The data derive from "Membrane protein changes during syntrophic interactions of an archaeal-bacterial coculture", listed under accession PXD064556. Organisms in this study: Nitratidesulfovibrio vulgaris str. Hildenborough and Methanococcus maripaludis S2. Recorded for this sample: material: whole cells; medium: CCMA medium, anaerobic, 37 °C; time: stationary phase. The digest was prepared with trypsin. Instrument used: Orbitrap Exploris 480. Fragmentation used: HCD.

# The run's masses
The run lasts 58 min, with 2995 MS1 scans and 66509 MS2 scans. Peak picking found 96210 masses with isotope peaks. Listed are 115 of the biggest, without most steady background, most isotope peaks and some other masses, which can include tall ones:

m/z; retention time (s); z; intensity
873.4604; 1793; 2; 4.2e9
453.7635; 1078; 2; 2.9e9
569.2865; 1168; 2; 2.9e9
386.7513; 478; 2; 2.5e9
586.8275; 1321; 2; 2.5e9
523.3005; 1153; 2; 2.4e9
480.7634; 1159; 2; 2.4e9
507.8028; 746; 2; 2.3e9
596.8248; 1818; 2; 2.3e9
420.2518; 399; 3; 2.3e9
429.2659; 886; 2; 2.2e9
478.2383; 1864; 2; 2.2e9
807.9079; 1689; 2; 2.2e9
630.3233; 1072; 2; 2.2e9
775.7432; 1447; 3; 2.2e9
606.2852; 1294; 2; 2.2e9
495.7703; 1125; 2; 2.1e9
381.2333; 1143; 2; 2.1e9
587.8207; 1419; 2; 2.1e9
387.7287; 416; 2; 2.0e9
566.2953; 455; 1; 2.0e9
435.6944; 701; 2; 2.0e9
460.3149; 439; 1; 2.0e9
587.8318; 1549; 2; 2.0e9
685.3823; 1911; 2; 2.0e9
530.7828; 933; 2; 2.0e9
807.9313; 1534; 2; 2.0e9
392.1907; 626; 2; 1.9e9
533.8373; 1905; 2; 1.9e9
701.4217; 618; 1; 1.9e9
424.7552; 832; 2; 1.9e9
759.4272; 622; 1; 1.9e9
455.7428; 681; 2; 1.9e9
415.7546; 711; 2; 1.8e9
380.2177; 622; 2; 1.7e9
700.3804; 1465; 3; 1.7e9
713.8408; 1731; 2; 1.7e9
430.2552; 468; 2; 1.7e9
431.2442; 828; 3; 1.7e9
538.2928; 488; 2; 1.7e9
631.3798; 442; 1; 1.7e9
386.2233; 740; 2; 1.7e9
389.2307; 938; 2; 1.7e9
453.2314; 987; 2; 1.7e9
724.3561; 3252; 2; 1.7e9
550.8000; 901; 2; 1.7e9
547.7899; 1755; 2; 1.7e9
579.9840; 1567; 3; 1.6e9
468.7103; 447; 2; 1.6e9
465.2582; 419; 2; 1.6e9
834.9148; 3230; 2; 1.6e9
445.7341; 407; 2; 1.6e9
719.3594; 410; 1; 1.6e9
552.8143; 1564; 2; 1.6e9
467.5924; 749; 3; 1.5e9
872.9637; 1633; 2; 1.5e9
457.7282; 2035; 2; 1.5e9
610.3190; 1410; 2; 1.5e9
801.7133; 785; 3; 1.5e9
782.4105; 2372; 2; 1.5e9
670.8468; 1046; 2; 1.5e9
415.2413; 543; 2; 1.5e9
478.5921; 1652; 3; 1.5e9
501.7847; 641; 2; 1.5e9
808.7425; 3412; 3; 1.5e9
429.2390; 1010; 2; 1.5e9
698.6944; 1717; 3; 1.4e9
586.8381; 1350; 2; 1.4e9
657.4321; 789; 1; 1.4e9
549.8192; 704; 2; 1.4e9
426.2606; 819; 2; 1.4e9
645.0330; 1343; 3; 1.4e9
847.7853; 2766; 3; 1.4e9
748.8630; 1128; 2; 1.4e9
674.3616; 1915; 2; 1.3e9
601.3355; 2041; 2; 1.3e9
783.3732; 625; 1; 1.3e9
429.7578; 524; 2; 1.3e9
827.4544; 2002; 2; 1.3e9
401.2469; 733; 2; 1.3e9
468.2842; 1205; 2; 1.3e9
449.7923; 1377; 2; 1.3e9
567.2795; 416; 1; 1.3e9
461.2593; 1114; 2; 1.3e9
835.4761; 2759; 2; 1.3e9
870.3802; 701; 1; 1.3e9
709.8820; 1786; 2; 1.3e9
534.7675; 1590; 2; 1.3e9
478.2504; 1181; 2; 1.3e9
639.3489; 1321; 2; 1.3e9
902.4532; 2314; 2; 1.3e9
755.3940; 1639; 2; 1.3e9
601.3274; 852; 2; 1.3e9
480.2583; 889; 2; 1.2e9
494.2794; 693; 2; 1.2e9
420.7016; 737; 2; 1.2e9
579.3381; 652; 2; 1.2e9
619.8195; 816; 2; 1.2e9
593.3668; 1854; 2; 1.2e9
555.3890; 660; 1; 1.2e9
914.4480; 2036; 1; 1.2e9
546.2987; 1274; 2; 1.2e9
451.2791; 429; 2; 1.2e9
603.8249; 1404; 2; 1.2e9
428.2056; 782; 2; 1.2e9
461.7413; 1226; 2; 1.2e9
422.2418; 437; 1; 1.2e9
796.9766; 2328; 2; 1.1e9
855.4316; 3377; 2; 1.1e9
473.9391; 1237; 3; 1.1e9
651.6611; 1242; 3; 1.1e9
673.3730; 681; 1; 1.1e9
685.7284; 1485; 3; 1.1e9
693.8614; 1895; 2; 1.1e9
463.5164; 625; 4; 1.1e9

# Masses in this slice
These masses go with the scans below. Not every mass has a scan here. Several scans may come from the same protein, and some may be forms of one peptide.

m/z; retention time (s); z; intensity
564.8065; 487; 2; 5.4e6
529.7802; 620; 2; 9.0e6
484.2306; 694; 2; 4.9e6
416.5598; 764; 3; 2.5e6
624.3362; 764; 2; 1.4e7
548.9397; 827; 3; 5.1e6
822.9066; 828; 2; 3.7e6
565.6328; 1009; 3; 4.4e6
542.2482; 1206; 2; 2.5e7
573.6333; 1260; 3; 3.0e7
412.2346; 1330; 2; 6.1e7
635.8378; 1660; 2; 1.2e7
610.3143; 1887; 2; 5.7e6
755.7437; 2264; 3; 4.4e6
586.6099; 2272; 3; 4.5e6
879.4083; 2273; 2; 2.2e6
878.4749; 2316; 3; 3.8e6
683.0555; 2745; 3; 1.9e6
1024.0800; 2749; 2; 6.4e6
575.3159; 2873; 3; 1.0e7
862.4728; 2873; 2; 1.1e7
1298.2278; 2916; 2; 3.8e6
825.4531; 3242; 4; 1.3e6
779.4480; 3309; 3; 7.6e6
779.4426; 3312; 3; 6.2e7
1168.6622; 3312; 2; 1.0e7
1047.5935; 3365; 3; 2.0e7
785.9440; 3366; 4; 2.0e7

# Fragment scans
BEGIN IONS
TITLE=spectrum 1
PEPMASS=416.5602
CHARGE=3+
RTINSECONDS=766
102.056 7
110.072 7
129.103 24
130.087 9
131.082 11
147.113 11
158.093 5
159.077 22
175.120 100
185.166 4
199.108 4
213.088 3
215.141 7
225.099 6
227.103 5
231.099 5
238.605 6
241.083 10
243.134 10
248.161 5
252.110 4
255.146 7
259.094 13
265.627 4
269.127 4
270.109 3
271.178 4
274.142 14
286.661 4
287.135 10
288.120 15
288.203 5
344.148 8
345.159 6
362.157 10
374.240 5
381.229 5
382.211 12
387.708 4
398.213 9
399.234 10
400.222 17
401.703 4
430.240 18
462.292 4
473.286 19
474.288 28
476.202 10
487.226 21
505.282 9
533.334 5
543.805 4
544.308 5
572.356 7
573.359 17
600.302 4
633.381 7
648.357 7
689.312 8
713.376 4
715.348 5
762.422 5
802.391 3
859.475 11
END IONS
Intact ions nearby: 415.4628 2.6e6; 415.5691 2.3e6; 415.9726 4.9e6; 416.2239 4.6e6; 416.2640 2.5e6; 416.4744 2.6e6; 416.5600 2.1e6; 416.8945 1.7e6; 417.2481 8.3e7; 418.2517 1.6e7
Top hit: SRQDLDATLTK (prob. 0.90)
From: Methyl-accepting chemotaxis protein (DVU_0591, Q72EI7, Nitratidesulfovibrio vulgaris)
Matched peaks:
| m/z | ion |
|---|---|
| 147.11 | y1 |
| 248.16 | y2 |
| 462.29 | y4 |
| 533.33 | y5 |
| 648.36 | y6 |
| 381.23 | y7(2+) |
| 487.23 | b4 |
| 715.35 | b6 |
| 129.10 | y1-H2O |
| 130.09 | y1-NH3 |
Probable co-eluting peptide: SHHNVGGLPEKMNLK, 4+, precursor 415.97. Ions: b2 225.10, b3 362.16, y3 374.24, b4 476.20, y4 505.28, y5 633.38, b7 689.31, y6 762.42, b8 802.39, y7 859.48

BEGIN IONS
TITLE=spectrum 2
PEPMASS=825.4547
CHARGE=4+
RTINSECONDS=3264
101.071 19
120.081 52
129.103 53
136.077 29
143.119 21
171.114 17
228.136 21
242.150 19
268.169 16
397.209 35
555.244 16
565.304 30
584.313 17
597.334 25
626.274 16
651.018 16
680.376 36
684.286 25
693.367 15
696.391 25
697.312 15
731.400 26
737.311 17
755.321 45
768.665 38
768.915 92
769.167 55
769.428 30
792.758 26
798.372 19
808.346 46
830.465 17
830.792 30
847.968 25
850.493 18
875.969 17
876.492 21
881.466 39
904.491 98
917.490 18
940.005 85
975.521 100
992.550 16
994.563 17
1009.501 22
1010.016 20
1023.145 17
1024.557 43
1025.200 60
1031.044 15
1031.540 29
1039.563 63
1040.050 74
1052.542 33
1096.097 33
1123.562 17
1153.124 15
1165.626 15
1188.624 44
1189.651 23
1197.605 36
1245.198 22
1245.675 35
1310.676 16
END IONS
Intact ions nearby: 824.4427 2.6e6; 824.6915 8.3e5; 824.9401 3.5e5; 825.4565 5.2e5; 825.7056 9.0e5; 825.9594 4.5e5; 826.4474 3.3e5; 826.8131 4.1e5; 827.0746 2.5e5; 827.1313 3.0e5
Top hit: AGVPGIESVLGQLQAAGGPGLREGAHELAQLFR (prob. 0.90)
From: Methyl-accepting chemotaxis protein (DVU_0591, Q72EI7, Nitratidesulfovibrio vulgaris)
Matched peaks:
| m/z | ion |
|---|---|
| 876.49 | y7 |
| 565.30 | y15(3+) |
| 875.97 | y16(2+) |
| 584.31 | y16(3+) |
| 904.49 | y17(2+) |
| 940.01 | y18(2+) |
| 975.52 | y19(2+) |
| 1039.56 | y20(2+) |
| 693.37 | y20(3+) |
| 1096.10 | y21(2+) |
| 1188.62 | y23(2+) |
| 792.76 | y23(3+) |
| 830.47 | y24(3+) |
| 1024.56 | y30(3+) |
| 768.67 | y30(4+) |
| 228.14 | b3 |
| 1031.04 | y20-NH3(2+) |
| 101.07 | a2 |
| 397.21 | int. PGIE |
| 120.08 | immonium F |
| 768.92 | y30(4+) M+1 |
| 769.17 | y30(4+) M+2 |
| 1031.54 | y20-NH3(2+) M+1 |

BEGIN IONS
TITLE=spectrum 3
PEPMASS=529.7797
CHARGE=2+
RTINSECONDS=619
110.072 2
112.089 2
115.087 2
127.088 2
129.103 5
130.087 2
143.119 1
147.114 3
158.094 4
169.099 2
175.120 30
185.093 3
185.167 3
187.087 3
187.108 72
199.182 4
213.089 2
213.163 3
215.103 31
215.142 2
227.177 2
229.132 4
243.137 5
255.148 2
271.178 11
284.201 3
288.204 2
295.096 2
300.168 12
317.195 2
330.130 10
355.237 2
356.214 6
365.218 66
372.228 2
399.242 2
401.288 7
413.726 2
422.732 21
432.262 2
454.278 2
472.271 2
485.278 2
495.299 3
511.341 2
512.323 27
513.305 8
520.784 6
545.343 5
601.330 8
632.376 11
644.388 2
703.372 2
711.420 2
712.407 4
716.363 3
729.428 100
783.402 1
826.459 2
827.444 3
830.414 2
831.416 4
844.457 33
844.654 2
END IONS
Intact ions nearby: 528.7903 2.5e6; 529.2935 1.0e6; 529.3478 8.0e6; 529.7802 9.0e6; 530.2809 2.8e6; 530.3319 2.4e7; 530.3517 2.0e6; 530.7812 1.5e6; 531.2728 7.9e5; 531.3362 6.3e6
Top hit: DVDPSLREK (prob. 0.99)
From: Methyl-accepting chemotaxis protein (DVU_0591, Q72EI7, Nitratidesulfovibrio vulgaris)
Matched peaks:
| m/z | ion |
|---|---|
| 147.11 | y1 |
| 432.26 | y3 |
| 545.34 | y4 |
| 632.38 | y5 |
| 729.43 | y6 |
| 365.22 | y6(2+) |
| 844.46 | y7 |
| 422.73 | y7(2+) |
| 472.27 | y8(2+) |
| 215.10 | b2 |
| 330.13 | b3 |
| 783.40 | b7 |
| 129.10 | y1-H2O |
| 130.09 | y1-NH3 |
| 711.42 | y6-H2O |
| 712.41 | y6-NH3 |
| 356.21 | y6-H2O(2+) |
| 413.73 | y7-H2O(2+) |
| 187.11 | a2 |
| 185.09 | int. PS |
| 213.09 | int. DP |
| 454.28 | int. PSLR |
| 112.09 | immonium R-NH3 |

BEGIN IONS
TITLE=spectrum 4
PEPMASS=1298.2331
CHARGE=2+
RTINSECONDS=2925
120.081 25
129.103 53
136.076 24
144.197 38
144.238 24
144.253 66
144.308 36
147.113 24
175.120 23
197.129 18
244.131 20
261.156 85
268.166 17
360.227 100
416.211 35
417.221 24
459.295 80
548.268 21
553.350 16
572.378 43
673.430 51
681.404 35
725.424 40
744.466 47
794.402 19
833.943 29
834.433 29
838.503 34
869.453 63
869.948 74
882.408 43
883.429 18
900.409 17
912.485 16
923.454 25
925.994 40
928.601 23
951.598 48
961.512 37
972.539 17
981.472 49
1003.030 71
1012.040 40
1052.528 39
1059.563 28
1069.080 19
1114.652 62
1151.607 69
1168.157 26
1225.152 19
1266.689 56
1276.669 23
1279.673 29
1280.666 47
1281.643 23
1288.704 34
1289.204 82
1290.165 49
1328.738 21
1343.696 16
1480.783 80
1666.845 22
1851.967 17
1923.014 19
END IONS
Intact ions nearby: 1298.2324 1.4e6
Top hit: not identified
Several fragments fit a peptide of similar m/z: MQRPLVIIAEDVDGEALATLVVNK, 2+, precursor 1297.72. Ions: y1 147.11, y2 261.16, y3 360.23, y4 459.30, y5 572.38, y7 744.47, y11 1114.65, b11 1266.69, y13 1328.74, b13 1480.78, b15 1666.85

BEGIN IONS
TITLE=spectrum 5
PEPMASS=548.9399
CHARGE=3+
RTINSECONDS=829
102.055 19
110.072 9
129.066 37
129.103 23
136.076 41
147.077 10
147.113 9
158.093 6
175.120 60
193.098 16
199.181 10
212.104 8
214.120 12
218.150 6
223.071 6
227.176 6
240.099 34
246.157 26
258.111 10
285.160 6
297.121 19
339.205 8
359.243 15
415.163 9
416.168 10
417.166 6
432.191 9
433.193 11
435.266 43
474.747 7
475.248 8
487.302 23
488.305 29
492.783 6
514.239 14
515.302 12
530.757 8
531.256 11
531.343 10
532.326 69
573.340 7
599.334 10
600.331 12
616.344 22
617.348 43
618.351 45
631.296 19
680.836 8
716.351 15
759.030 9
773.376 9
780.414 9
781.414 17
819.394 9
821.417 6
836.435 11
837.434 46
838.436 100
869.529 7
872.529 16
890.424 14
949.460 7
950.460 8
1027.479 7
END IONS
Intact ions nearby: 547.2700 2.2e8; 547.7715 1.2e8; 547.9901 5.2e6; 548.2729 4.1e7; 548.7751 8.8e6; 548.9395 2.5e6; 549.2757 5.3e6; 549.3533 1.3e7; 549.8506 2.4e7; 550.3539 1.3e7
Top hit: VNAVSFHANGEETAAK (prob. 0.90)
From: Methyl-accepting chemotaxis protein (DVU_0591, Q72EI7, Nitratidesulfovibrio vulgaris)
Matched peaks:
| m/z | ion |
|---|---|
| 147.11 | y1 |
| 218.15 | y2 |
| 819.39 | y8 |
| 890.42 | y9 |
| 1027.48 | y10 |
| 514.24 | y10(2+) |
| 631.30 | y12(2+) |
| 680.84 | y13(2+) |
| 716.35 | y14(2+) |
| 773.38 | y15(2+) |
| 214.12 | b2 |
| 285.16 | b3 |
| 129.10 | y1-H2O |
| 102.06 | immonium E |
| 110.07 | immonium H |

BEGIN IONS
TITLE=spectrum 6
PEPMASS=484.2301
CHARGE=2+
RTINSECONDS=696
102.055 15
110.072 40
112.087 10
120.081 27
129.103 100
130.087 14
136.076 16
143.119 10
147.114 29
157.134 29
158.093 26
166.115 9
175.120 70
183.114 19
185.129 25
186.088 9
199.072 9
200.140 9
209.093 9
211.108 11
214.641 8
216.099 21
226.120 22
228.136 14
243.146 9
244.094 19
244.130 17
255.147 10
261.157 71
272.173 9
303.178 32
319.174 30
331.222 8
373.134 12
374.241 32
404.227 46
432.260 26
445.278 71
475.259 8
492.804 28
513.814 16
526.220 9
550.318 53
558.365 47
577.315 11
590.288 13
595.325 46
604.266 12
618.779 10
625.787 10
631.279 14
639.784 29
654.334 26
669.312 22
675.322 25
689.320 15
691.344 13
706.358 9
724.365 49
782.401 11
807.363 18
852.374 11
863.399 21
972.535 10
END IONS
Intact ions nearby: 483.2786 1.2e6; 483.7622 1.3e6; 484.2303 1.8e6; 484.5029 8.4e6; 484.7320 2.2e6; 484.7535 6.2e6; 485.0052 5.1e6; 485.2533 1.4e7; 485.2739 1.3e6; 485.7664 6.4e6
Top hit: NEEYISGR (prob. 0.99)
From: histidine kinase (DVU_1958, Q72AN4, Nitratidesulfovibrio vulgaris)
Matched peaks:
| m/z | ion |
|---|---|
| 175.12 | y1 |
| 319.17 | y3 |
| 432.26 | y4 |
| 595.33 | y5 |
| 724.37 | y6 |
| 244.09 | b2 |
| 373.13 | b3 |
| 158.09 | y1-NH3 |
| 577.32 | y5-H2O |
| 706.36 | y6-H2O |
| 631.28 | b5-H2O |
| 216.10 | a2 |
| 102.06 | immonium E |
| 112.09 | immonium R-NH3 |
| 136.08 | immonium Y |

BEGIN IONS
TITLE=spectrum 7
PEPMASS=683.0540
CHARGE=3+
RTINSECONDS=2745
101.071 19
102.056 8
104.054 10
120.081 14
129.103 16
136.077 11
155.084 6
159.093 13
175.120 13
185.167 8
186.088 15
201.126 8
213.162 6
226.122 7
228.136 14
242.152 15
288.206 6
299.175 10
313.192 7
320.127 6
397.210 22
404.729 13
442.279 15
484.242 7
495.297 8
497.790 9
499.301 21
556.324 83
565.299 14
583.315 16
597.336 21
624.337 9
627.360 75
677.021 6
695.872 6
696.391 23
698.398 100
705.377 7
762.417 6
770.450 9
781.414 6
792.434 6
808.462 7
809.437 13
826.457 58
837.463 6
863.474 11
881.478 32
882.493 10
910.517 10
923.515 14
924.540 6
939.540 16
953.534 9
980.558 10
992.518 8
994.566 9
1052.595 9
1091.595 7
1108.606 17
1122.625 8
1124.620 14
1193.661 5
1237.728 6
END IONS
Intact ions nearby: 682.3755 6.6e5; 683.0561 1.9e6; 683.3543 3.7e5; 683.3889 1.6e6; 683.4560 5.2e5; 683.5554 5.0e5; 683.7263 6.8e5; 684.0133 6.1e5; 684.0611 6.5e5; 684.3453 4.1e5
Top hit: AGVPGIESVLGQLQAAGGPGLR (prob. 0.99)
From: Methyl-accepting chemotaxis protein (DVU_0591, Q72EI7, Nitratidesulfovibrio vulgaris)
Matched peaks:
| m/z | ion |
|---|---|
| 175.12 | y1 |
| 288.21 | y2 |
| 442.28 | y4 |
| 499.30 | y5 |
| 556.32 | y6 |
| 627.36 | y7 |
| 698.40 | y8 |
| 826.46 | y9 |
| 939.54 | y10 |
| 1124.62 | y12 |
| 1237.73 | y13 |
| 910.52 | y19(2+) |
| 228.14 | b3 |
| 495.30 | b6 |
| 624.34 | b7 |
| 923.52 | b10 |
| 980.56 | b11 |
| 1108.61 | b12 |
| 809.44 | y9-NH3 |
| 792.43 | b9-H2O |
| 1091.60 | b12-NH3 |
| 101.07 | a2 |
| 155.08 | int. PG |
| 185.17 | int. VL-CO |
| 186.09 | int. GQ |
| 213.16 | int. VL |
| 242.15 | int. QL |
| 299.18 | int. LGQ |
| 397.21 | int. PGIE |
| 484.24 | int. PGIES |
| 583.32 | int. PGIESV |
| 102.06 | immonium E |

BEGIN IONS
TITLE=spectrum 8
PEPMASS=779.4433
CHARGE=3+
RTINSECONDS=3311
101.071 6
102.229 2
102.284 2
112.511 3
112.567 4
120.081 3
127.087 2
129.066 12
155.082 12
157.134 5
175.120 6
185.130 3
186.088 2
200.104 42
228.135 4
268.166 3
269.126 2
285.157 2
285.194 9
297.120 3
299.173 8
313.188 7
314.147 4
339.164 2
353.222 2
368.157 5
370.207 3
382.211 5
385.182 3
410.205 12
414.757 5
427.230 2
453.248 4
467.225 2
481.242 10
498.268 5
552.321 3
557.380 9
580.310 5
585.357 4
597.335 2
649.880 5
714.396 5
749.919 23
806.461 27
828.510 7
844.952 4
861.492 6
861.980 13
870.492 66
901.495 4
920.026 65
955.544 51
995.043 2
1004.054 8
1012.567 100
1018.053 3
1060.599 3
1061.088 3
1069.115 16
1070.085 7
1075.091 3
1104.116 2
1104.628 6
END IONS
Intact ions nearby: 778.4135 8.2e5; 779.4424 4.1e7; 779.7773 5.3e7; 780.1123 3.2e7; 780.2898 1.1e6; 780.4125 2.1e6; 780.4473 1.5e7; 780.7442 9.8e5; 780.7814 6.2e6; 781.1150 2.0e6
Top hit: GAALNAVQIAEELIDRDLVAVR (prob. 0.99)
From: Aspartate-semialdehyde dehydrogenase (asd, Q726Q8, Nitratidesulfovibrio vulgaris)
Matched peaks:
| m/z | ion |
|---|---|
| 175.12 | y1 |
| 557.38 | y5 |
| 828.51 | y7 |
| 414.76 | y7(2+) |
| 585.36 | y10(2+) |
| 649.88 | y11(2+) |
| 714.40 | y12(2+) |
| 749.92 | y13(2+) |
| 806.46 | y14(2+) |
| 870.49 | y15(2+) |
| 920.03 | y16(2+) |
| 955.54 | y17(2+) |
| 1012.57 | y18(2+) |
| 1069.12 | y19(2+) |
| 1104.63 | y20(2+) |
| 129.07 | b2 |
| 200.10 | b3 |
| 313.19 | b4 |
| 427.23 | b5 |
| 498.27 | b6 |
| 597.34 | b7 |
| 861.49 | y15-H2O(2+) |
| 861.98 | y15-NH3(2+) |
| 1004.05 | y18-NH3(2+) |
| 1060.60 | y19-NH3(2+) |
| 410.21 | b5-NH3 |
| 481.24 | b6-NH3 |
| 580.31 | b7-NH3 |
| 101.07 | a2 |
| 285.19 | a4 |
| 157.13 | int. AL-CO |
| 185.13 | int. AL |
| 186.09 | int. NA |
| 228.14 | int. LN |
| 285.16 | int. NAV |
| 299.17 | int. ALN |

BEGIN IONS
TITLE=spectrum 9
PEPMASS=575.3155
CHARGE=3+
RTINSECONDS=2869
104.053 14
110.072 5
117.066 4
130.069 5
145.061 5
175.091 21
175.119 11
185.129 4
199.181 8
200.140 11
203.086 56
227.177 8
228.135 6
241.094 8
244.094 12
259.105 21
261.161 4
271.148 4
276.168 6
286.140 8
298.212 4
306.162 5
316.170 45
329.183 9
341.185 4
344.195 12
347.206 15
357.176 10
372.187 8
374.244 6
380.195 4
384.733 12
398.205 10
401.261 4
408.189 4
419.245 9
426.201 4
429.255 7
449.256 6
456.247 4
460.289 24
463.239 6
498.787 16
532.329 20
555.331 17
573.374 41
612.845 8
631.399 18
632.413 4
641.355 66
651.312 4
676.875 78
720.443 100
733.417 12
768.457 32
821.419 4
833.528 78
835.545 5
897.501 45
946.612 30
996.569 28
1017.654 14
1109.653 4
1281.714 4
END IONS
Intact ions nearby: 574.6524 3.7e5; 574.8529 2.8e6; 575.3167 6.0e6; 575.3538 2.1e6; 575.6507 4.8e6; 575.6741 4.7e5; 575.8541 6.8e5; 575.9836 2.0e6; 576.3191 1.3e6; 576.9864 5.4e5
Top hit: GSNLAGDIVEHVLLMR (prob. 0.99)
From: Methyl-accepting chemotaxis protein (DVU_0591, Q72EI7, Nitratidesulfovibrio vulgaris)
Matched peaks:
| m/z | ion |
|---|---|
| 175.12 | y1 |
| 306.16 | y2 |
| 419.25 | y3 |
| 532.33 | y4 |
| 631.40 | y5 |
| 768.46 | y6 |
| 384.73 | y6(2+) |
| 897.50 | y7 |
| 449.26 | y7(2+) |
| 996.57 | y8 |
| 498.79 | y8(2+) |
| 1109.65 | y9 |
| 555.33 | y9(2+) |
| 612.85 | y10(2+) |
| 1281.71 | y11 |
| 641.36 | y11(2+) |
| 676.88 | y12(2+) |
| 733.42 | y13(2+) |
| 145.06 | b2 |
| 259.11 | b3 |
| 372.19 | b4 |
| 241.09 | b3-H2O |
| 426.20 | b5-NH3 |
| 117.07 | a2 |
| 344.20 | a4 |
| 185.13 | int. LA |
| 199.18 | int. LL-CO |
| 200.14 | int. NL-CO |
| 227.18 | int. LL |
| 228.14 | int. NL |
| 244.09 | int. AGD |
| 286.14 | int. GDI |
| 357.18 | int. LAGD |
| 104.05 | immonium M |
| 110.07 | immonium H |
Probable co-eluting peptide: MAILFLLATR, 2+, precursor 574.85. Ions: b2 203.09, y2 276.17, b3 316.17, y3 347.21, b4 429.26, y4 460.29, y5 573.37, y6 720.44, y7 833.53, y8 946.61, y9 1017.65

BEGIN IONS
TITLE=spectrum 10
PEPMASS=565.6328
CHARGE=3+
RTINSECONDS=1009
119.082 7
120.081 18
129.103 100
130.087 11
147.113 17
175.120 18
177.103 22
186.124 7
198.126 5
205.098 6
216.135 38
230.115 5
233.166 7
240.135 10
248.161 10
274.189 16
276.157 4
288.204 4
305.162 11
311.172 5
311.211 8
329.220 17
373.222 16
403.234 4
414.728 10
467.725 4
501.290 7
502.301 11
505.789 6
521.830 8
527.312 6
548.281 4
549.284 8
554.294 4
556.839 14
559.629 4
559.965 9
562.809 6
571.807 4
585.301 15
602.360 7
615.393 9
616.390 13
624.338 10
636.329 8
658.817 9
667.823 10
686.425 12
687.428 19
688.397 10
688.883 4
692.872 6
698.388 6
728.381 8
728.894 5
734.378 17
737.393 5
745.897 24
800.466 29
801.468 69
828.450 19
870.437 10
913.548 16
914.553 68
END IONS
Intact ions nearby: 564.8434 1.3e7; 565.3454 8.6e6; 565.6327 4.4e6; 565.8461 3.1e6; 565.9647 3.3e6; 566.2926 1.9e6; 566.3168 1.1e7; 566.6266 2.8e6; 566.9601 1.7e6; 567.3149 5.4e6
Top hit: GFDKSRQDLDATLTK (prob. 0.90)
From: Methyl-accepting chemotaxis protein (DVU_0591, Q72EI7, Nitratidesulfovibrio vulgaris)
Matched peaks:
| m/z | ion |
|---|---|
| 147.11 | y1 |
| 248.16 | y2 |
| 624.34 | y11(2+) |
| 745.90 | y13(2+) |
| 205.10 | b2 |
| 467.73 | b8(2+) |
| 667.82 | b12(2+) |
| 129.10 | y1-H2O |
| 130.09 | y1-NH3 |
| 658.82 | b12-H2O(2+) |
| 177.10 | a2 |
| 559.63 | parent-H2O(3+) |
| 120.08 | immonium F |
| 559.97 | parent-H2O(3+) M+1 |
Probable co-eluting peptide: SKINAIVEVR, 2+, precursor 564.84. Ions: y1 175.12, b2 216.14, y2 274.19, b3 329.22, y3 403.23, y4 502.30, y6 686.43, y7 800.47, y8 913.55

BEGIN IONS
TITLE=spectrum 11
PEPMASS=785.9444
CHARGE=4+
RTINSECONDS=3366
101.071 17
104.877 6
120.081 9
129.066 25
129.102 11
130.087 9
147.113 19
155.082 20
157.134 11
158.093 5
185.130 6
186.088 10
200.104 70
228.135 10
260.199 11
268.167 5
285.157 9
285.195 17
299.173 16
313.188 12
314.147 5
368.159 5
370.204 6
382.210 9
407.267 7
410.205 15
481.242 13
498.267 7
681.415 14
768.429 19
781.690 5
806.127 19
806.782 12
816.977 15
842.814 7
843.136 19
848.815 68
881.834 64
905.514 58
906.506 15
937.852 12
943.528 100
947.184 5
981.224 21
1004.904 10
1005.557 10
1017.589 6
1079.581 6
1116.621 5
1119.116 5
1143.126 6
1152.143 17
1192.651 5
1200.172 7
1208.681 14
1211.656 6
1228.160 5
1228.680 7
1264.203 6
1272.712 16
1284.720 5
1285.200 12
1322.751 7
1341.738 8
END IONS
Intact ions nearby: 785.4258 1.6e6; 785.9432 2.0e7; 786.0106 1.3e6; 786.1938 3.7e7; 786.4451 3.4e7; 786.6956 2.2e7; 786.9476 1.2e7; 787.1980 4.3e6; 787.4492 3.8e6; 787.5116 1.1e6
Relative to scan 8, this peptide measures about 804.44 Da heavier. The peaks in common include that scan's b2, b3, b4 and b6. Shifted by that mass, divided by the ion's charge: that scan's y7(2+) to 816.98 (y14(2+) here), y12(2+) to 1116.62 (y19(2+) here), y13(2+) to 1152.14 (y20(2+) here), y14(2+) to 1208.68 (y21(2+) here), y15(2+) to 1272.71 (y22(2+) here).
Top hit: GAALNAVQIAEELIDRDLVAVRDTTVFLK (prob. 0.99)
From: Aspartate-semialdehyde dehydrogenase (asd, Q726Q8, Nitratidesulfovibrio vulgaris)
Matched peaks:
| m/z | ion |
|---|---|
| 147.11 | y1 |
| 260.20 | y2 |
| 407.27 | y3 |
| 681.42 | y12(2+) |
| 816.98 | y14(2+) |
| 1116.62 | y19(2+) |
| 1152.14 | y20(2+) |
| 768.43 | y20(3+) |
| 1208.68 | y21(2+) |
| 806.13 | y21(3+) |
| 1272.71 | y22(2+) |
| 848.82 | y22(3+) |
| 881.83 | y23(3+) |
| 905.51 | y24(3+) |
| 943.53 | y25(3+) |
| 981.22 | y26(3+) |
| 1004.90 | y27(3+) |
| 129.07 | b2 |
| 200.10 | b3 |
| 313.19 | b4 |
| 498.27 | b6 |
| 129.10 | y1-H2O |
| 130.09 | y1-NH3 |
| 1143.13 | y20-H2O(2+) |
| 1200.17 | y21-NH3(2+) |
| 1264.20 | y22-NH3(2+) |
| 410.21 | b5-NH3 |
| 481.24 | b6-NH3 |
| 101.07 | a2 |
| 285.20 | a4 |
| 781.69 | parent-NH3(4+) |
| 157.13 | int. AL-CO |
| 158.09 | int. NA-CO |
| 185.13 | int. AL |
| 186.09 | int. NA |
| 228.14 | int. LN |
| 285.16 | int. NAV |
| 299.17 | int. ALN |
| 120.08 | immonium F |

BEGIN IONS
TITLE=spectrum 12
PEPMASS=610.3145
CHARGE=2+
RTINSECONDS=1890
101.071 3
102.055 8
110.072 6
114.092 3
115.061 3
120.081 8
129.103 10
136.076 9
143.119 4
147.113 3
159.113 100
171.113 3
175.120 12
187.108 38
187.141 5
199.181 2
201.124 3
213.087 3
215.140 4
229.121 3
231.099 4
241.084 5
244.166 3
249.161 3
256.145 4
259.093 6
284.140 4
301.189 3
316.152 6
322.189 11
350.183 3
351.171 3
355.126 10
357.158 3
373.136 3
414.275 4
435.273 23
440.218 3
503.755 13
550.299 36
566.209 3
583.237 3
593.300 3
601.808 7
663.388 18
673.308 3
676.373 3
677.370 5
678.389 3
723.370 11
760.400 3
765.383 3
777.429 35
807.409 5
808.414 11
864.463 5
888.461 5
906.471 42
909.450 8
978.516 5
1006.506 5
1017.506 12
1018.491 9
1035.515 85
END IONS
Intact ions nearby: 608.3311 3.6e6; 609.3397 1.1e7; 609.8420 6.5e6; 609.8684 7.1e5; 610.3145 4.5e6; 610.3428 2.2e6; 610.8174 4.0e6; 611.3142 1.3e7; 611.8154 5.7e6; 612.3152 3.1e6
Top hit: QNGIMFDLGPK (prob. 0.90)
From: Methyl-accepting chemotaxis protein (DVU_0591, Q72EI7, Nitratidesulfovibrio vulgaris)
Matched peaks:
| m/z | ion |
|---|---|
| 147.11 | y1 |
| 244.17 | y2 |
| 301.19 | y3 |
| 414.28 | y4 |
| 676.37 | y6 |
| 807.41 | y7 |
| 129.10 | y1-H2O |
| 256.15 | y5-H2O(2+) |
| 673.31 | b6-H2O |
| 101.07 | a1 |
| 601.81 | parent-NH3(2+) |
| 120.08 | immonium F |

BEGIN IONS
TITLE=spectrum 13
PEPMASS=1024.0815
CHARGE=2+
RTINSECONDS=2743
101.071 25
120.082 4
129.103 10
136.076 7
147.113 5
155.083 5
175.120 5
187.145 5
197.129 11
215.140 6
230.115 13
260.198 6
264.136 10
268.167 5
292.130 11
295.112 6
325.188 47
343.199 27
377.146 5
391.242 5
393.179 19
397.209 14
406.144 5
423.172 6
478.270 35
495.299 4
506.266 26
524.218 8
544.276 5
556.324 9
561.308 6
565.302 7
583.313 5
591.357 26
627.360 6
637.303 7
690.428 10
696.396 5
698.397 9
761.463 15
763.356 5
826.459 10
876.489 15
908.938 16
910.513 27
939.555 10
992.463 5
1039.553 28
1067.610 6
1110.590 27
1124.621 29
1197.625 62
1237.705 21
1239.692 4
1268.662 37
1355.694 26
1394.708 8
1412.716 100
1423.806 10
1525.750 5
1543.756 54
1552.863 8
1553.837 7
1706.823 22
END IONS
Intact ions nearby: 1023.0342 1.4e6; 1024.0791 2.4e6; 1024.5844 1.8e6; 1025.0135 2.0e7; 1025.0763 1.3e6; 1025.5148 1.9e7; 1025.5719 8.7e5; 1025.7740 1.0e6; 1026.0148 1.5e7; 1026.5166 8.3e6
Same neutral mass as scan 7, in a different charge state and at about the same time. Shared peaks include scan 7's y6, y7, y8, y9, y10, y12, y13 and y19(2+).
Top hit: AGVPGIESVLGQLQAAGGPGLR (prob. 0.90)
From: Methyl-accepting chemotaxis protein (DVU_0591, Q72EI7, Nitratidesulfovibrio vulgaris)
Matched peaks:
| m/z | ion |
|---|---|
| 175.12 | y1 |
| 556.32 | y6 |
| 627.36 | y7 |
| 698.40 | y8 |
| 826.46 | y9 |
| 939.56 | y10 |
| 1067.61 | y11 |
| 1124.62 | y12 |
| 1237.71 | y13 |
| 1423.81 | y15 |
| 1552.86 | y16 |
| 910.51 | y19(2+) |
| 325.19 | b4 |
| 495.30 | b6 |
| 101.07 | a2 |
| 268.17 | int. PGI |
| 397.21 | int. PGIE |
| 583.31 | int. PGIESV |
Probable co-eluting peptide: ITQYMGSASAYDAVLSMIK, 2+, precursor 1025.01. Ions: y1 147.11, b2 215.14, y2 260.20, b3 343.20, y3 391.24, y4 478.27, b4 506.27, y5 591.36, b5 637.30, y6 690.43, y7 761.46, y8 876.49, y9 1039.55, y10 1110.59, y11 1197.63, y12 1268.66, y13 1355.69, y14 1412.72, y15 1543.76, y16 1706.82

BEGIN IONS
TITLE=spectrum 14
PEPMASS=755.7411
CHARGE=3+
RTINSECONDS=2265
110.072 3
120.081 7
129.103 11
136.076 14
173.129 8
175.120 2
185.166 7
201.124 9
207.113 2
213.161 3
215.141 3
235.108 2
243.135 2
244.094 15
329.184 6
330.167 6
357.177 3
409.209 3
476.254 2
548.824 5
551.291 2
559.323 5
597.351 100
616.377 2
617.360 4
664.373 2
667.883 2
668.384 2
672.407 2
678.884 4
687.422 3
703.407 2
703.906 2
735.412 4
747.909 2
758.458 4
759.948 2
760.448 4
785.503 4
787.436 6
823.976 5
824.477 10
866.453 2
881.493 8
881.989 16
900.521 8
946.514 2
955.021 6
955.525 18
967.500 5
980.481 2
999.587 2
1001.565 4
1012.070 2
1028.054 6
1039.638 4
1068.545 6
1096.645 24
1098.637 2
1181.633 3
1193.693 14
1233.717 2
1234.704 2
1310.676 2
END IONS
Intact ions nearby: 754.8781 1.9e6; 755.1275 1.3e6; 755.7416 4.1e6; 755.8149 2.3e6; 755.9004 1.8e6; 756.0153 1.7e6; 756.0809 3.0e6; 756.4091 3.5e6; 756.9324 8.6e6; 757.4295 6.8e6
Top hit: AGDLFDGALATHGPAIAASALAVR (prob. 0.99)
From: Methyl-accepting chemotaxis protein (DVU_0591, Q72EI7, Nitratidesulfovibrio vulgaris)
Matched peaks:
| m/z | ion |
|---|---|
| 175.12 | y1 |
| 616.38 | y6 |
| 687.42 | y7 |
| 758.46 | y8 |
| 1039.64 | y11 |
| 1096.65 | y12 |
| 548.82 | y12(2+) |
| 1233.72 | y13 |
| 617.36 | y13(2+) |
| 667.88 | y14(2+) |
| 703.41 | y15(2+) |
| 759.95 | y16(2+) |
| 823.98 | y18(2+) |
| 881.49 | y19(2+) |
| 955.02 | y20(2+) |
| 244.09 | b3 |
| 357.18 | b4 |
| 946.51 | y20-NH3(2+) |
| 329.18 | a4 |
| 110.07 | immonium H |
| 120.08 | immonium F |
| 668.38 | y14(2+) M+1 |
| 703.91 | y15(2+) M+1 |
| 760.45 | y16(2+) M+1 |
| 881.99 | y19(2+) M+1 |

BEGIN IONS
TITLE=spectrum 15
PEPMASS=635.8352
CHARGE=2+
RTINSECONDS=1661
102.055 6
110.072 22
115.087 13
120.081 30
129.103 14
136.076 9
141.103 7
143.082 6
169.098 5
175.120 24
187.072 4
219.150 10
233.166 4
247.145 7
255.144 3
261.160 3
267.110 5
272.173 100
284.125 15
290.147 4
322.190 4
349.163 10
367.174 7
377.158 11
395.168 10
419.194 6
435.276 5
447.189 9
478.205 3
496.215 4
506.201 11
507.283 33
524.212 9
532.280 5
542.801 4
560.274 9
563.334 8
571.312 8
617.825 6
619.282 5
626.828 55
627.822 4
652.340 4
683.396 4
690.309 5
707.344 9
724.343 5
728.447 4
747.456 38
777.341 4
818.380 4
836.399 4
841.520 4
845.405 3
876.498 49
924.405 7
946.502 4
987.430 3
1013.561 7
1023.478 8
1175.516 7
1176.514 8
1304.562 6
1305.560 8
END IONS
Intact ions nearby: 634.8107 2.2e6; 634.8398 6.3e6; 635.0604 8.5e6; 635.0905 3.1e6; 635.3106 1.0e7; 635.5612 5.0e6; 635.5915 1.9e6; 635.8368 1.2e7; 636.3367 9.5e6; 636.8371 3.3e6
Top hit: EGAHELAQLFR (prob. 0.99)
From: Methyl-accepting chemotaxis protein (DVU_0591, Q72EI7, Nitratidesulfovibrio vulgaris)
Matched peaks:
| m/z | ion |
|---|---|
| 175.12 | y1 |
| 322.19 | y2 |
| 435.28 | y3 |
| 563.33 | y4 |
| 747.46 | y6 |
| 876.50 | y7 |
| 1013.56 | y8 |
| 507.28 | y8(2+) |
| 542.80 | y9(2+) |
| 571.31 | y10(2+) |
| 187.07 | b2 |
| 395.17 | b4 |
| 524.21 | b5 |
| 836.40 | b8 |
| 377.16 | b4-H2O |
| 506.20 | b5-H2O |
| 619.28 | b6-H2O |
| 818.38 | b8-H2O |
| 102.06 | a1 |
| 367.17 | a4 |
| 496.22 | a5 |
| 626.83 | parent-H2O(2+) |
| 233.17 | int. LF-CO |
| 261.16 | int. LF |
| 267.11 | int. HE |
| 110.07 | immonium H |
| 120.08 | immonium F |

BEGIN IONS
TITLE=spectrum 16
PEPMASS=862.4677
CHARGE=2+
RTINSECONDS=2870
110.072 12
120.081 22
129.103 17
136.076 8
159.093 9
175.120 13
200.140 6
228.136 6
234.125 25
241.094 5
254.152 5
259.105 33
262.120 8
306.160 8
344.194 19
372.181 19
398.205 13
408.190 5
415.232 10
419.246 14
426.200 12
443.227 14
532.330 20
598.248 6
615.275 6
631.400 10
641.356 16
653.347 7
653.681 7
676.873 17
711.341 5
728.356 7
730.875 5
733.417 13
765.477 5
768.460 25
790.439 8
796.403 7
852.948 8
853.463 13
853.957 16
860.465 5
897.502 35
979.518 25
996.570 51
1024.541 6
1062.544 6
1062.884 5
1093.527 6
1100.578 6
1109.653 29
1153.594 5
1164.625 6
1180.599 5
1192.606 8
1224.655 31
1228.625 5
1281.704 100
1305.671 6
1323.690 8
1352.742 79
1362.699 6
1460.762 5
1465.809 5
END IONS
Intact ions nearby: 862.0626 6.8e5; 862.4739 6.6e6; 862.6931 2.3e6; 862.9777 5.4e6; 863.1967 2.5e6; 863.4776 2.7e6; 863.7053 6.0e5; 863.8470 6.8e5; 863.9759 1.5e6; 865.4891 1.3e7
Same neutral mass as scan 9, in a different charge state and at about the same time. Recurring here: scan 9's y6, y7, y8, y9, y11, y11(2+), y12(2+) and y13(2+).
Top hit: GSNLAGDIVEHVLLMR (prob. 0.99)
From: Methyl-accepting chemotaxis protein (DVU_0591, Q72EI7, Nitratidesulfovibrio vulgaris)
Matched peaks:
| m/z | ion |
|---|---|
| 175.12 | y1 |
| 306.16 | y2 |
| 419.25 | y3 |
| 532.33 | y4 |
| 631.40 | y5 |
| 768.46 | y6 |
| 897.50 | y7 |
| 996.57 | y8 |
| 1109.65 | y9 |
| 1281.70 | y11 |
| 641.36 | y11(2+) |
| 1352.74 | y12 |
| 676.87 | y12(2+) |
| 733.42 | y13(2+) |
| 790.44 | y14(2+) |
| 259.11 | b3 |
| 443.23 | b5 |
| 615.28 | b7 |
| 728.36 | b8 |
| 1093.53 | b11 |
| 1192.61 | b12 |
| 653.35 | b13(2+) |
| 241.09 | b3-H2O |
| 426.20 | b5-NH3 |
| 598.25 | b7-NH3 |
| 711.34 | b8-NH3 |
| 415.23 | a5 |
| 853.46 | parent-H2O(2+) |
| 853.96 | parent-NH3(2+) |
| 200.14 | int. NL-CO |
| 228.14 | int. NL |
| 110.07 | immonium H |
Probable co-eluting peptide: NFGSWLYHEILEPGVLMHVAESGDKVYTVR, 4+, precursor 862.44. Ions: b2 262.12, y9 1024.54, y10 1153.59, y12 1323.69, y13 1460.76

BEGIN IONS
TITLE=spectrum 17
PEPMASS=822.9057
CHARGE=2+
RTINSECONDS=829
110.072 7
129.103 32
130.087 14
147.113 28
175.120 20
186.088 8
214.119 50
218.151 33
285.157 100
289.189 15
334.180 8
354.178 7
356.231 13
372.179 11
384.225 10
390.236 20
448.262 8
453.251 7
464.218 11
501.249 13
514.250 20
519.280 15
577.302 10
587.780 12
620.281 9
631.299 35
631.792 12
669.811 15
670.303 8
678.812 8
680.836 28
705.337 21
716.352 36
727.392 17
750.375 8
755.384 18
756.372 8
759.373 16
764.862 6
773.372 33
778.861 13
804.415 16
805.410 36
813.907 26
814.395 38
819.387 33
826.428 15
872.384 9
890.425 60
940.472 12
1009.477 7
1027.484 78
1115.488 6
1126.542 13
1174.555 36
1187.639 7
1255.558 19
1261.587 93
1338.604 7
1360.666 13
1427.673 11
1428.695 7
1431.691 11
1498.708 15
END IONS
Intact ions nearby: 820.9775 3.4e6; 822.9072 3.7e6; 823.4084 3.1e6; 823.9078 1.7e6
The same neutral mass as scan 5, in a different charge state and at about the same time. The peaks in common include that scan's y8, y9, y10, y10(2+), y12(2+), y13(2+), y14(2+) and y15(2+).
Top hit: VNAVSFHANGEETAAK (prob. 0.99)
From: Methyl-accepting chemotaxis protein (DVU_0591, Q72EI7, Nitratidesulfovibrio vulgaris)
Matched peaks:
| m/z | ion |
|---|---|
| 147.11 | y1 |
| 218.15 | y2 |
| 289.19 | y3 |
| 390.24 | y4 |
| 519.28 | y5 |
| 705.34 | y7 |
| 819.39 | y8 |
| 890.43 | y9 |
| 1027.48 | y10 |
| 514.25 | y10(2+) |
| 1174.56 | y11 |
| 587.78 | y11(2+) |
| 1261.59 | y12 |
| 631.30 | y12(2+) |
| 1360.67 | y13 |
| 680.84 | y13(2+) |
| 1431.69 | y14 |
| 716.35 | y14(2+) |
| 773.37 | y15(2+) |
| 214.12 | b2 |
| 285.16 | b3 |
| 384.23 | b4 |
| 755.38 | b7 |
| 826.43 | b8 |
| 940.47 | b9 |
| 1126.54 | b11 |
| 1255.56 | b12 |
| 678.81 | b13(2+) |
| 1427.67 | b14 |
| 1498.71 | b15 |
| 129.10 | y1-H2O |
| 130.09 | y1-NH3 |
| 1009.48 | y10-H2O |
| 764.86 | y15-NH3(2+) |
| 453.25 | b5-H2O |
| 1338.60 | b13-H2O |
| 669.81 | b13-H2O(2+) |
| 670.30 | b13-NH3(2+) |
| 356.23 | a4 |
| 727.39 | a7 |
| 813.91 | parent-H2O(2+) |
| 814.40 | parent-NH3(2+) |
| 186.09 | int. NA |
| 334.18 | int. VSF |
| 110.07 | immonium H |

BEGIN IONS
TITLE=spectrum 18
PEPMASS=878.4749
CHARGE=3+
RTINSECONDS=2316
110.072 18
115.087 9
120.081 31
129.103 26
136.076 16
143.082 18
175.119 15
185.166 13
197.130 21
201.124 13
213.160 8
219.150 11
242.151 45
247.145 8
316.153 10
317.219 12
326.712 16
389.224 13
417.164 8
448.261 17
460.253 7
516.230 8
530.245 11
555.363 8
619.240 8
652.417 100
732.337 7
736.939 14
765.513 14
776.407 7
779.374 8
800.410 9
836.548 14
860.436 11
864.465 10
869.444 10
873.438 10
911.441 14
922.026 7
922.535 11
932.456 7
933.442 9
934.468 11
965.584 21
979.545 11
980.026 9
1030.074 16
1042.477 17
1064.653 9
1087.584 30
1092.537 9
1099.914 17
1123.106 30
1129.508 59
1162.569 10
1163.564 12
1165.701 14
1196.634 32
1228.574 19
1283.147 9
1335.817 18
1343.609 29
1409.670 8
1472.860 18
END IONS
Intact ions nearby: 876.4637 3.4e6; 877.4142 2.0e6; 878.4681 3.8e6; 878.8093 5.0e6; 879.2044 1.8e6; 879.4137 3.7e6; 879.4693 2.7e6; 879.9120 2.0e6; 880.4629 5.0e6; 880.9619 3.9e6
Top hit: AAVFADTDAEAVHGLTVEALPPVLAR (prob. 0.99)
From: histidine kinase (DVU_1958, Q72AN4, Nitratidesulfovibrio vulgaris)
Matched peaks:
| m/z | ion |
|---|---|
| 175.12 | y1 |
| 555.36 | y5 |
| 652.42 | y6 |
| 326.71 | y6(2+) |
| 765.51 | y7 |
| 836.55 | y8 |
| 965.58 | y9 |
| 1064.65 | y10 |
| 1165.70 | y11 |
| 1335.82 | y13 |
| 1472.86 | y14 |
| 736.94 | y14(2+) |
| 922.03 | y18(2+) |
| 979.55 | y19(2+) |
| 1030.07 | y20(2+) |
| 1087.58 | y21(2+) |
| 1123.11 | y22(2+) |
| 1196.63 | y23(2+) |
| 143.08 | b2 |
| 242.15 | b3 |
| 389.22 | b4 |
| 460.25 | b5 |
| 115.09 | a2 |
| 185.17 | int. VL-CO |
| 197.13 | int. PV |
| 213.16 | int. VL |
| 219.15 | int. VF-CO |
| 247.15 | int. VF |
| 417.16 | int. TDAE |
| 110.07 | immonium H |
| 120.08 | immonium F |
| 922.54 | y18(2+) M+1 |
Probable co-eluting peptide: ISDVDVSMEMTEFVR, 2+, precursor 879.41. Ions: b2 201.12, b3 316.15, b5 530.25, y7 911.44, y8 1042.48, y9 1129.51, y10 1228.57, y11 1343.61

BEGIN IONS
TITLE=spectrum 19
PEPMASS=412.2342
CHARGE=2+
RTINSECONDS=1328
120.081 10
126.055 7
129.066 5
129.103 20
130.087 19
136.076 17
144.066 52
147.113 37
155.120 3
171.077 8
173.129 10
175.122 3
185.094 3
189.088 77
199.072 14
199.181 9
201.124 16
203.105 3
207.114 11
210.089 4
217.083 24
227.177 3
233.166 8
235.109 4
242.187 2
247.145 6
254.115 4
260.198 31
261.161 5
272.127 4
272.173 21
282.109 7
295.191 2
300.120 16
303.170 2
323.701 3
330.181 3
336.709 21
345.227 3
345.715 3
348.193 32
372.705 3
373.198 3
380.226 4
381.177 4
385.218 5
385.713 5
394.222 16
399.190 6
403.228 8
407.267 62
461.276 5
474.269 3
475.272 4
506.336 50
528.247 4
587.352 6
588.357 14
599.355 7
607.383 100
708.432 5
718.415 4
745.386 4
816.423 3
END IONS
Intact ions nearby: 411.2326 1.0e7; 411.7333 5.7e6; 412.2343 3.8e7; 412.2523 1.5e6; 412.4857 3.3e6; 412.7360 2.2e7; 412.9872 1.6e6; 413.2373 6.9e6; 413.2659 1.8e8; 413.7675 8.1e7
Against scan 11, this peptide measures about 2317.29 Da lighter. Shared peaks include scan 11's y1, y2 and y3.
Top hit: DTTVFLK (prob. 0.99)
From: Aspartate-semialdehyde dehydrogenase (asd, Q726Q8, Nitratidesulfovibrio vulgaris)
Matched peaks:
| m/z | ion |
|---|---|
| 147.11 | y1 |
| 260.20 | y2 |
| 407.27 | y3 |
| 506.34 | y4 |
| 607.38 | y5 |
| 708.43 | y6 |
| 217.08 | b2 |
| 129.10 | y1-H2O |
| 130.09 | y1-NH3 |
| 242.19 | y2-H2O |
| 295.19 | y5-H2O(2+) |
| 345.72 | y6-H2O(2+) |
| 199.07 | b2-H2O |
| 300.12 | b3-H2O |
| 399.19 | b4-H2O |
| 189.09 | a2 |
| 403.23 | parent-H2O(2+) |
| 173.13 | int. TV-CO |
| 185.09 | int. TT-H2O |
| 201.12 | int. TV |
| 203.11 | int. TT |
| 233.17 | int. FL-CO |
| 247.15 | int. VF |
| 261.16 | int. FL |
| 330.18 | int. TVF-H2O |
| 348.19 | int. TVF |
| 461.28 | int. TVFL |
| 120.08 | immonium F |

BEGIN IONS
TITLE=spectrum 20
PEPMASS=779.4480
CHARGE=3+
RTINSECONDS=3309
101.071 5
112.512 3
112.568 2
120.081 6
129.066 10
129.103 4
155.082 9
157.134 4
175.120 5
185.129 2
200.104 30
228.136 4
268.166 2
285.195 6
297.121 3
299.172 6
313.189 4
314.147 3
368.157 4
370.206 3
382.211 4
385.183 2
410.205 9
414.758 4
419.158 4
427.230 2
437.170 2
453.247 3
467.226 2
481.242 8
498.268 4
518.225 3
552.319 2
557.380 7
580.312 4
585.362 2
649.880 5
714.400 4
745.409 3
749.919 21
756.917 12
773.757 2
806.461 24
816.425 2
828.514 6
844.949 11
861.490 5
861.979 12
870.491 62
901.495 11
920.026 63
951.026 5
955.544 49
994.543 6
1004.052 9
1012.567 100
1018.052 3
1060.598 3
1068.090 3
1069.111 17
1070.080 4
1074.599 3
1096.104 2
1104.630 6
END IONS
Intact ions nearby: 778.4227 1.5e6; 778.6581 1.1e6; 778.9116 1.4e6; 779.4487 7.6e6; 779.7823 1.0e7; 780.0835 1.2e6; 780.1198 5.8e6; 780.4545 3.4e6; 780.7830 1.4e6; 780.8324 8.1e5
The same precursor as scan 8 and at about the same time. Shared peaks include that scan's y13(2+), y14(2+), y15(2+), y16(2+), y17(2+), y18(2+), y19(2+) and y20(2+).
Top hit: GAALNAVQIAEELIDRDLVAVR (prob. 0.90)
From: Aspartate-semialdehyde dehydrogenase (asd, Q726Q8, Nitratidesulfovibrio vulgaris)
Matched peaks:
| m/z | ion |
|---|---|
| 175.12 | y1 |
| 557.38 | y5 |
| 828.51 | y7 |
| 414.76 | y7(2+) |
| 585.36 | y10(2+) |
| 649.88 | y11(2+) |
| 714.40 | y12(2+) |
| 749.92 | y13(2+) |
| 806.46 | y14(2+) |
| 870.49 | y15(2+) |
| 920.03 | y16(2+) |
| 955.54 | y17(2+) |
| 1012.57 | y18(2+) |
| 1069.11 | y19(2+) |
| 1104.63 | y20(2+) |
| 129.07 | b2 |
| 200.10 | b3 |
| 313.19 | b4 |
| 427.23 | b5 |
| 498.27 | b6 |
| 861.49 | y15-H2O(2+) |
| 861.98 | y15-NH3(2+) |
| 1004.05 | y18-NH3(2+) |
| 1060.60 | y19-NH3(2+) |
| 1096.10 | y20-NH3(2+) |
| 410.21 | b5-NH3 |
| 481.24 | b6-NH3 |
| 580.31 | b7-NH3 |
| 101.07 | a2 |
| 285.20 | a4 |
| 773.76 | parent-NH3(3+) |
| 157.13 | int. AL-CO |
| 185.13 | int. AL |
| 228.14 | int. LN |
| 299.17 | int. ALN |

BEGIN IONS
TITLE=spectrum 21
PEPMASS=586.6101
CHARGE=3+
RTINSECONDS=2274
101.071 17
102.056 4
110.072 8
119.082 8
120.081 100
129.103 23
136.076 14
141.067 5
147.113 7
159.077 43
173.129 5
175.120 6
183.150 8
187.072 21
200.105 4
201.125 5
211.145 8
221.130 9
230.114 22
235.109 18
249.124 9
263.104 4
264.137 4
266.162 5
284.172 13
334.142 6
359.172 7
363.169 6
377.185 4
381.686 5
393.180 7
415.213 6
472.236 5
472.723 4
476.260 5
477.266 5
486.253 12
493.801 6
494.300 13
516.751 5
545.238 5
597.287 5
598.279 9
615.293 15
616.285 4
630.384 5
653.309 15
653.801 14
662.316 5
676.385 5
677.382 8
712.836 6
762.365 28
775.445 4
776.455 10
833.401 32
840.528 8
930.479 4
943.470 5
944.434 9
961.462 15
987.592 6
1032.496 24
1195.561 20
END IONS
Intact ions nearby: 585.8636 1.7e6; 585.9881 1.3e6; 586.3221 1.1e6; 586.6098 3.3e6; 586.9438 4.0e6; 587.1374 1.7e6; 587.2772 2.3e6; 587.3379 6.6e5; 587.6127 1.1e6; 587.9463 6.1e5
Top hit: DAFTQYAQAFEAMHK (prob. 0.99)
From: Methyl-accepting chemotaxis protein (DVU_0591, Q72EI7, Nitratidesulfovibrio vulgaris)
Matched peaks:
| m/z | ion |
|---|---|
| 147.11 | y1 |
| 284.17 | y2 |
| 415.21 | y3 |
| 486.25 | y4 |
| 615.29 | y5 |
| 762.37 | y6 |
| 381.69 | y6(2+) |
| 833.40 | y7 |
| 961.46 | y8 |
| 1032.50 | y9 |
| 516.75 | y9(2+) |
| 1195.56 | y10 |
| 598.28 | y10(2+) |
| 662.32 | y11(2+) |
| 712.84 | y12(2+) |
| 187.07 | b2 |
| 334.14 | b3 |
| 129.10 | y1-H2O |
| 266.16 | y2-H2O |
| 597.29 | y5-H2O |
| 944.43 | y8-NH3 |
| 472.72 | y8-NH3(2+) |
| 653.31 | y11-H2O(2+) |
| 653.80 | y11-NH3(2+) |
| 545.24 | b5-H2O |
| 159.08 | a2 |
| 200.11 | int. AQ |
| 221.13 | int. FT-CO |
| 230.11 | int. TQ |
| 235.11 | int. YA |
| 249.12 | int. FT |
| 359.17 | int. FTQ-H2O |
| 363.17 | int. QYA |
| 377.19 | int. FTQ |
| 393.18 | int. TQY |
| 101.07 | immonium Q |
| 102.06 | immonium E |
| 110.07 | immonium H |
| 120.08 | immonium F |
| 136.08 | immonium Y |

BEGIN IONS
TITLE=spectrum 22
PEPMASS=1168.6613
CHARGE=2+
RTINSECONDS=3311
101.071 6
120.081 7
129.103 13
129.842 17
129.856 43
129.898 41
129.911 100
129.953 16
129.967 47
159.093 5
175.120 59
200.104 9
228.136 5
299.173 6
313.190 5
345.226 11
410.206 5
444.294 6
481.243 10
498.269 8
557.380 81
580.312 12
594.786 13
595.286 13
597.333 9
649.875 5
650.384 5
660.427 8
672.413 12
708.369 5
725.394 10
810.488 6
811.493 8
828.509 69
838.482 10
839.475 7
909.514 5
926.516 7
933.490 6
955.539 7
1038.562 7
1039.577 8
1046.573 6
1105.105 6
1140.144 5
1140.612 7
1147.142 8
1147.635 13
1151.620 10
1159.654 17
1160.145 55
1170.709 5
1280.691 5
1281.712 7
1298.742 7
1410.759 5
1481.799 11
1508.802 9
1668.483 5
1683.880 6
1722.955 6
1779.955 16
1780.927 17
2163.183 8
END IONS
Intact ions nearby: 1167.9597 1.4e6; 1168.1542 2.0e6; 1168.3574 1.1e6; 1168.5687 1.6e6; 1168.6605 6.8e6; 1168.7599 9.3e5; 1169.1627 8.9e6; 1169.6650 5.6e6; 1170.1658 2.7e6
Same neutral mass as scan 8, at another charge and at about the same time. The peaks in common include that scan's b4, b6, b7, y1, y5, y7, y11(2+) and y17(2+).
Top hit: GAALNAVQIAEELIDRDLVAVR (prob. 0.99)
From: Aspartate-semialdehyde dehydrogenase (asd, Q726Q8, Nitratidesulfovibrio vulgaris)
Matched peaks:
| m/z | ion |
|---|---|
| 175.12 | y1 |
| 345.23 | y3 |
| 444.29 | y4 |
| 557.38 | y5 |
| 672.41 | y6 |
| 828.51 | y7 |
| 1298.74 | y11 |
| 649.88 | y11(2+) |
| 955.54 | y17(2+) |
| 1140.14 | y21(2+) |
| 200.10 | b3 |
| 313.19 | b4 |
| 498.27 | b6 |
| 597.33 | b7 |
| 725.39 | b8 |
| 838.48 | b9 |
| 909.51 | b10 |
| 1038.56 | b11 |
| 1280.69 | b13 |
| 1508.80 | b15 |
| 926.52 | y8-NH3 |
| 1281.71 | y11-NH3 |
| 1410.76 | y12-NH3 |
| 1481.80 | y13-NH3 |
| 1722.96 | y15-NH3 |
| 410.21 | b5-NH3 |
| 481.24 | b6-NH3 |
| 580.31 | b7-NH3 |
| 708.37 | b8-NH3 |
| 101.07 | a2 |
| 810.49 | a9 |
| 1159.65 | parent-H2O(2+) |
| 1160.15 | parent-NH3(2+) |
| 228.14 | int. LN |
| 299.17 | int. ALN |

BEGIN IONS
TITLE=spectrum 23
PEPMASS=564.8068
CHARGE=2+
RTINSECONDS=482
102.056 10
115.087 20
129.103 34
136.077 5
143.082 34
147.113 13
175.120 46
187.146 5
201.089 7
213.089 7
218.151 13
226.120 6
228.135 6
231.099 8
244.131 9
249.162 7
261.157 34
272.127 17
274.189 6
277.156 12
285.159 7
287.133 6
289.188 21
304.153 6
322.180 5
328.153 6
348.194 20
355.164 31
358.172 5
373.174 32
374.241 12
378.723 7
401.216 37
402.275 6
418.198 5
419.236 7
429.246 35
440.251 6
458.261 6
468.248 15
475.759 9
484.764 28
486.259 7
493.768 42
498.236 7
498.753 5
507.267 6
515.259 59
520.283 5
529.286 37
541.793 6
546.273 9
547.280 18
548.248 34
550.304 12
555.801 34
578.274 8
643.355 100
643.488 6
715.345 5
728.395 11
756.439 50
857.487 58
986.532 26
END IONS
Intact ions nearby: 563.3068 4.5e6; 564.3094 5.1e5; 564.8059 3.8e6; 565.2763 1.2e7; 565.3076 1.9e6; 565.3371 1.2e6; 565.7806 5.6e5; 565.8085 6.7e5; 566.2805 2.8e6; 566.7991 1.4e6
Top hit: AAETIKNPER (prob. 0.99)
From: Methyl-accepting chemotaxis protein (DVU_0591, Q72EI7, Nitratidesulfovibrio vulgaris)
Matched peaks:
| m/z | ion |
|---|---|
| 175.12 | y1 |
| 401.22 | y3 |
| 515.26 | y4 |
| 643.36 | y5 |
| 322.18 | y5(2+) |
| 756.44 | y6 |
| 378.72 | y6(2+) |
| 857.49 | y7 |
| 429.25 | y7(2+) |
| 986.53 | y8 |
| 493.77 | y8(2+) |
| 529.29 | y9(2+) |
| 143.08 | b2 |
| 272.13 | b3 |
| 373.17 | b4 |
| 486.26 | b5 |
| 728.40 | b7 |
| 287.13 | y2-NH3 |
| 498.24 | y4-NH3 |
| 484.76 | y8-H2O(2+) |
| 520.28 | y9-H2O(2+) |
| 355.16 | b4-H2O |
| 468.25 | b5-H2O |
| 115.09 | a2 |
| 244.13 | a3 |
| 458.26 | a5 |
| 555.80 | parent-H2O(2+) |
| 201.09 | int. AE |
| 213.09 | int. ET-H2O |
| 231.10 | int. ET |
| 102.06 | immonium E |

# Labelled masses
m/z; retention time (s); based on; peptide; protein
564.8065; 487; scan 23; AAETIKNPER; Methyl-accepting chemotaxis protein (Q72EI7)
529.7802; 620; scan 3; DVDPSLREK; Methyl-accepting chemotaxis protein (Q72EI7)
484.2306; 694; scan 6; NEEYISGR; histidine kinase (Q72AN4)
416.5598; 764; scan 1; SRQDLDATLTK; Methyl-accepting chemotaxis protein (Q72EI7)
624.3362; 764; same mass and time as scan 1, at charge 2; SRQDLDATLTK; Methyl-accepting chemotaxis protein (Q72EI7)
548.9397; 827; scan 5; VNAVSFHANGEETAAK; Methyl-accepting chemotaxis protein (Q72EI7)
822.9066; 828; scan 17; VNAVSFHANGEETAAK; Methyl-accepting chemotaxis protein (Q72EI7)
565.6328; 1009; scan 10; GFDKSRQDLDATLTK; Methyl-accepting chemotaxis protein (Q72EI7)
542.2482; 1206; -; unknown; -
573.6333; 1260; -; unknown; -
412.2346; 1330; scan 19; DTTVFLK; asd
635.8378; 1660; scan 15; EGAHELAQLFR; Methyl-accepting chemotaxis protein (Q72EI7)
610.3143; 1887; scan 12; QNGIMFDLGPK; Methyl-accepting chemotaxis protein (Q72EI7)
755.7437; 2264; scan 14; AGDLFDGALATHGPAIAASALAVR; Methyl-accepting chemotaxis protein (Q72EI7)
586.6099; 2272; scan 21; DAFTQYAQAFEAMHK; Methyl-accepting chemotaxis protein (Q72EI7)
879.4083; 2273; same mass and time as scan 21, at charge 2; DAFTQYAQAFEAMHK; Methyl-accepting chemotaxis protein (Q72EI7)
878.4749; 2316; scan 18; AAVFADTDAEAVHGLTVEALPPVLAR; histidine kinase (Q72AN4)
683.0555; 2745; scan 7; AGVPGIESVLGQLQAAGGPGLR; Methyl-accepting chemotaxis protein (Q72EI7)
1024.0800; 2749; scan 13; AGVPGIESVLGQLQAAGGPGLR; Methyl-accepting chemotaxis protein (Q72EI7)
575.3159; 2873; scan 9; GSNLAGDIVEHVLLMR; Methyl-accepting chemotaxis protein (Q72EI7)
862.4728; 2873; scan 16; GSNLAGDIVEHVLLMR; Methyl-accepting chemotaxis protein (Q72EI7)
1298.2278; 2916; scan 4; unknown; -
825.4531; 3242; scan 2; AGVPGIESVLGQLQAAGGPGLREGAHELAQLFR; Methyl-accepting chemotaxis protein (Q72EI7)
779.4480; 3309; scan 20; GAALNAVQIAEELIDRDLVAVR; asd
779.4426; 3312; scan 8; GAALNAVQIAEELIDRDLVAVR; asd
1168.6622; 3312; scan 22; GAALNAVQIAEELIDRDLVAVR; asd
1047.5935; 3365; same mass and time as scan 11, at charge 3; GAALNAVQIAEELIDRDLVAVRDTTVFLK; asd
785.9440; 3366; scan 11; GAALNAVQIAEELIDRDLVAVRDTTVFLK; asd

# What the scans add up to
- Scans 1, 2, 3, 5, 7, 9, 10, 12, 13, 14, 15, 16, 17, 21 and 23: 12 peptides of Methyl-accepting chemotaxis protein (DVU_0591, Q72EI7, Nitratidesulfovibrio vulgaris). These scans cover residues 45-101, 110-124, 132-142, 157-165, 197-229 and 245-268 of its 652 residues.
- Scans 6 and 18: 2 peptides of histidine kinase (DVU_1958, Q72AN4, Nitratidesulfovibrio vulgaris). These scans cover residues 516-541 and 561-568 of its 865 residues.
- Scans 8, 11, 19, 20 and 22: 3 peptides of Aspartate-semialdehyde dehydrogenase (asd, Q726Q8, Nitratidesulfovibrio vulgaris). These scans cover residues 321-349 of its 349 residues.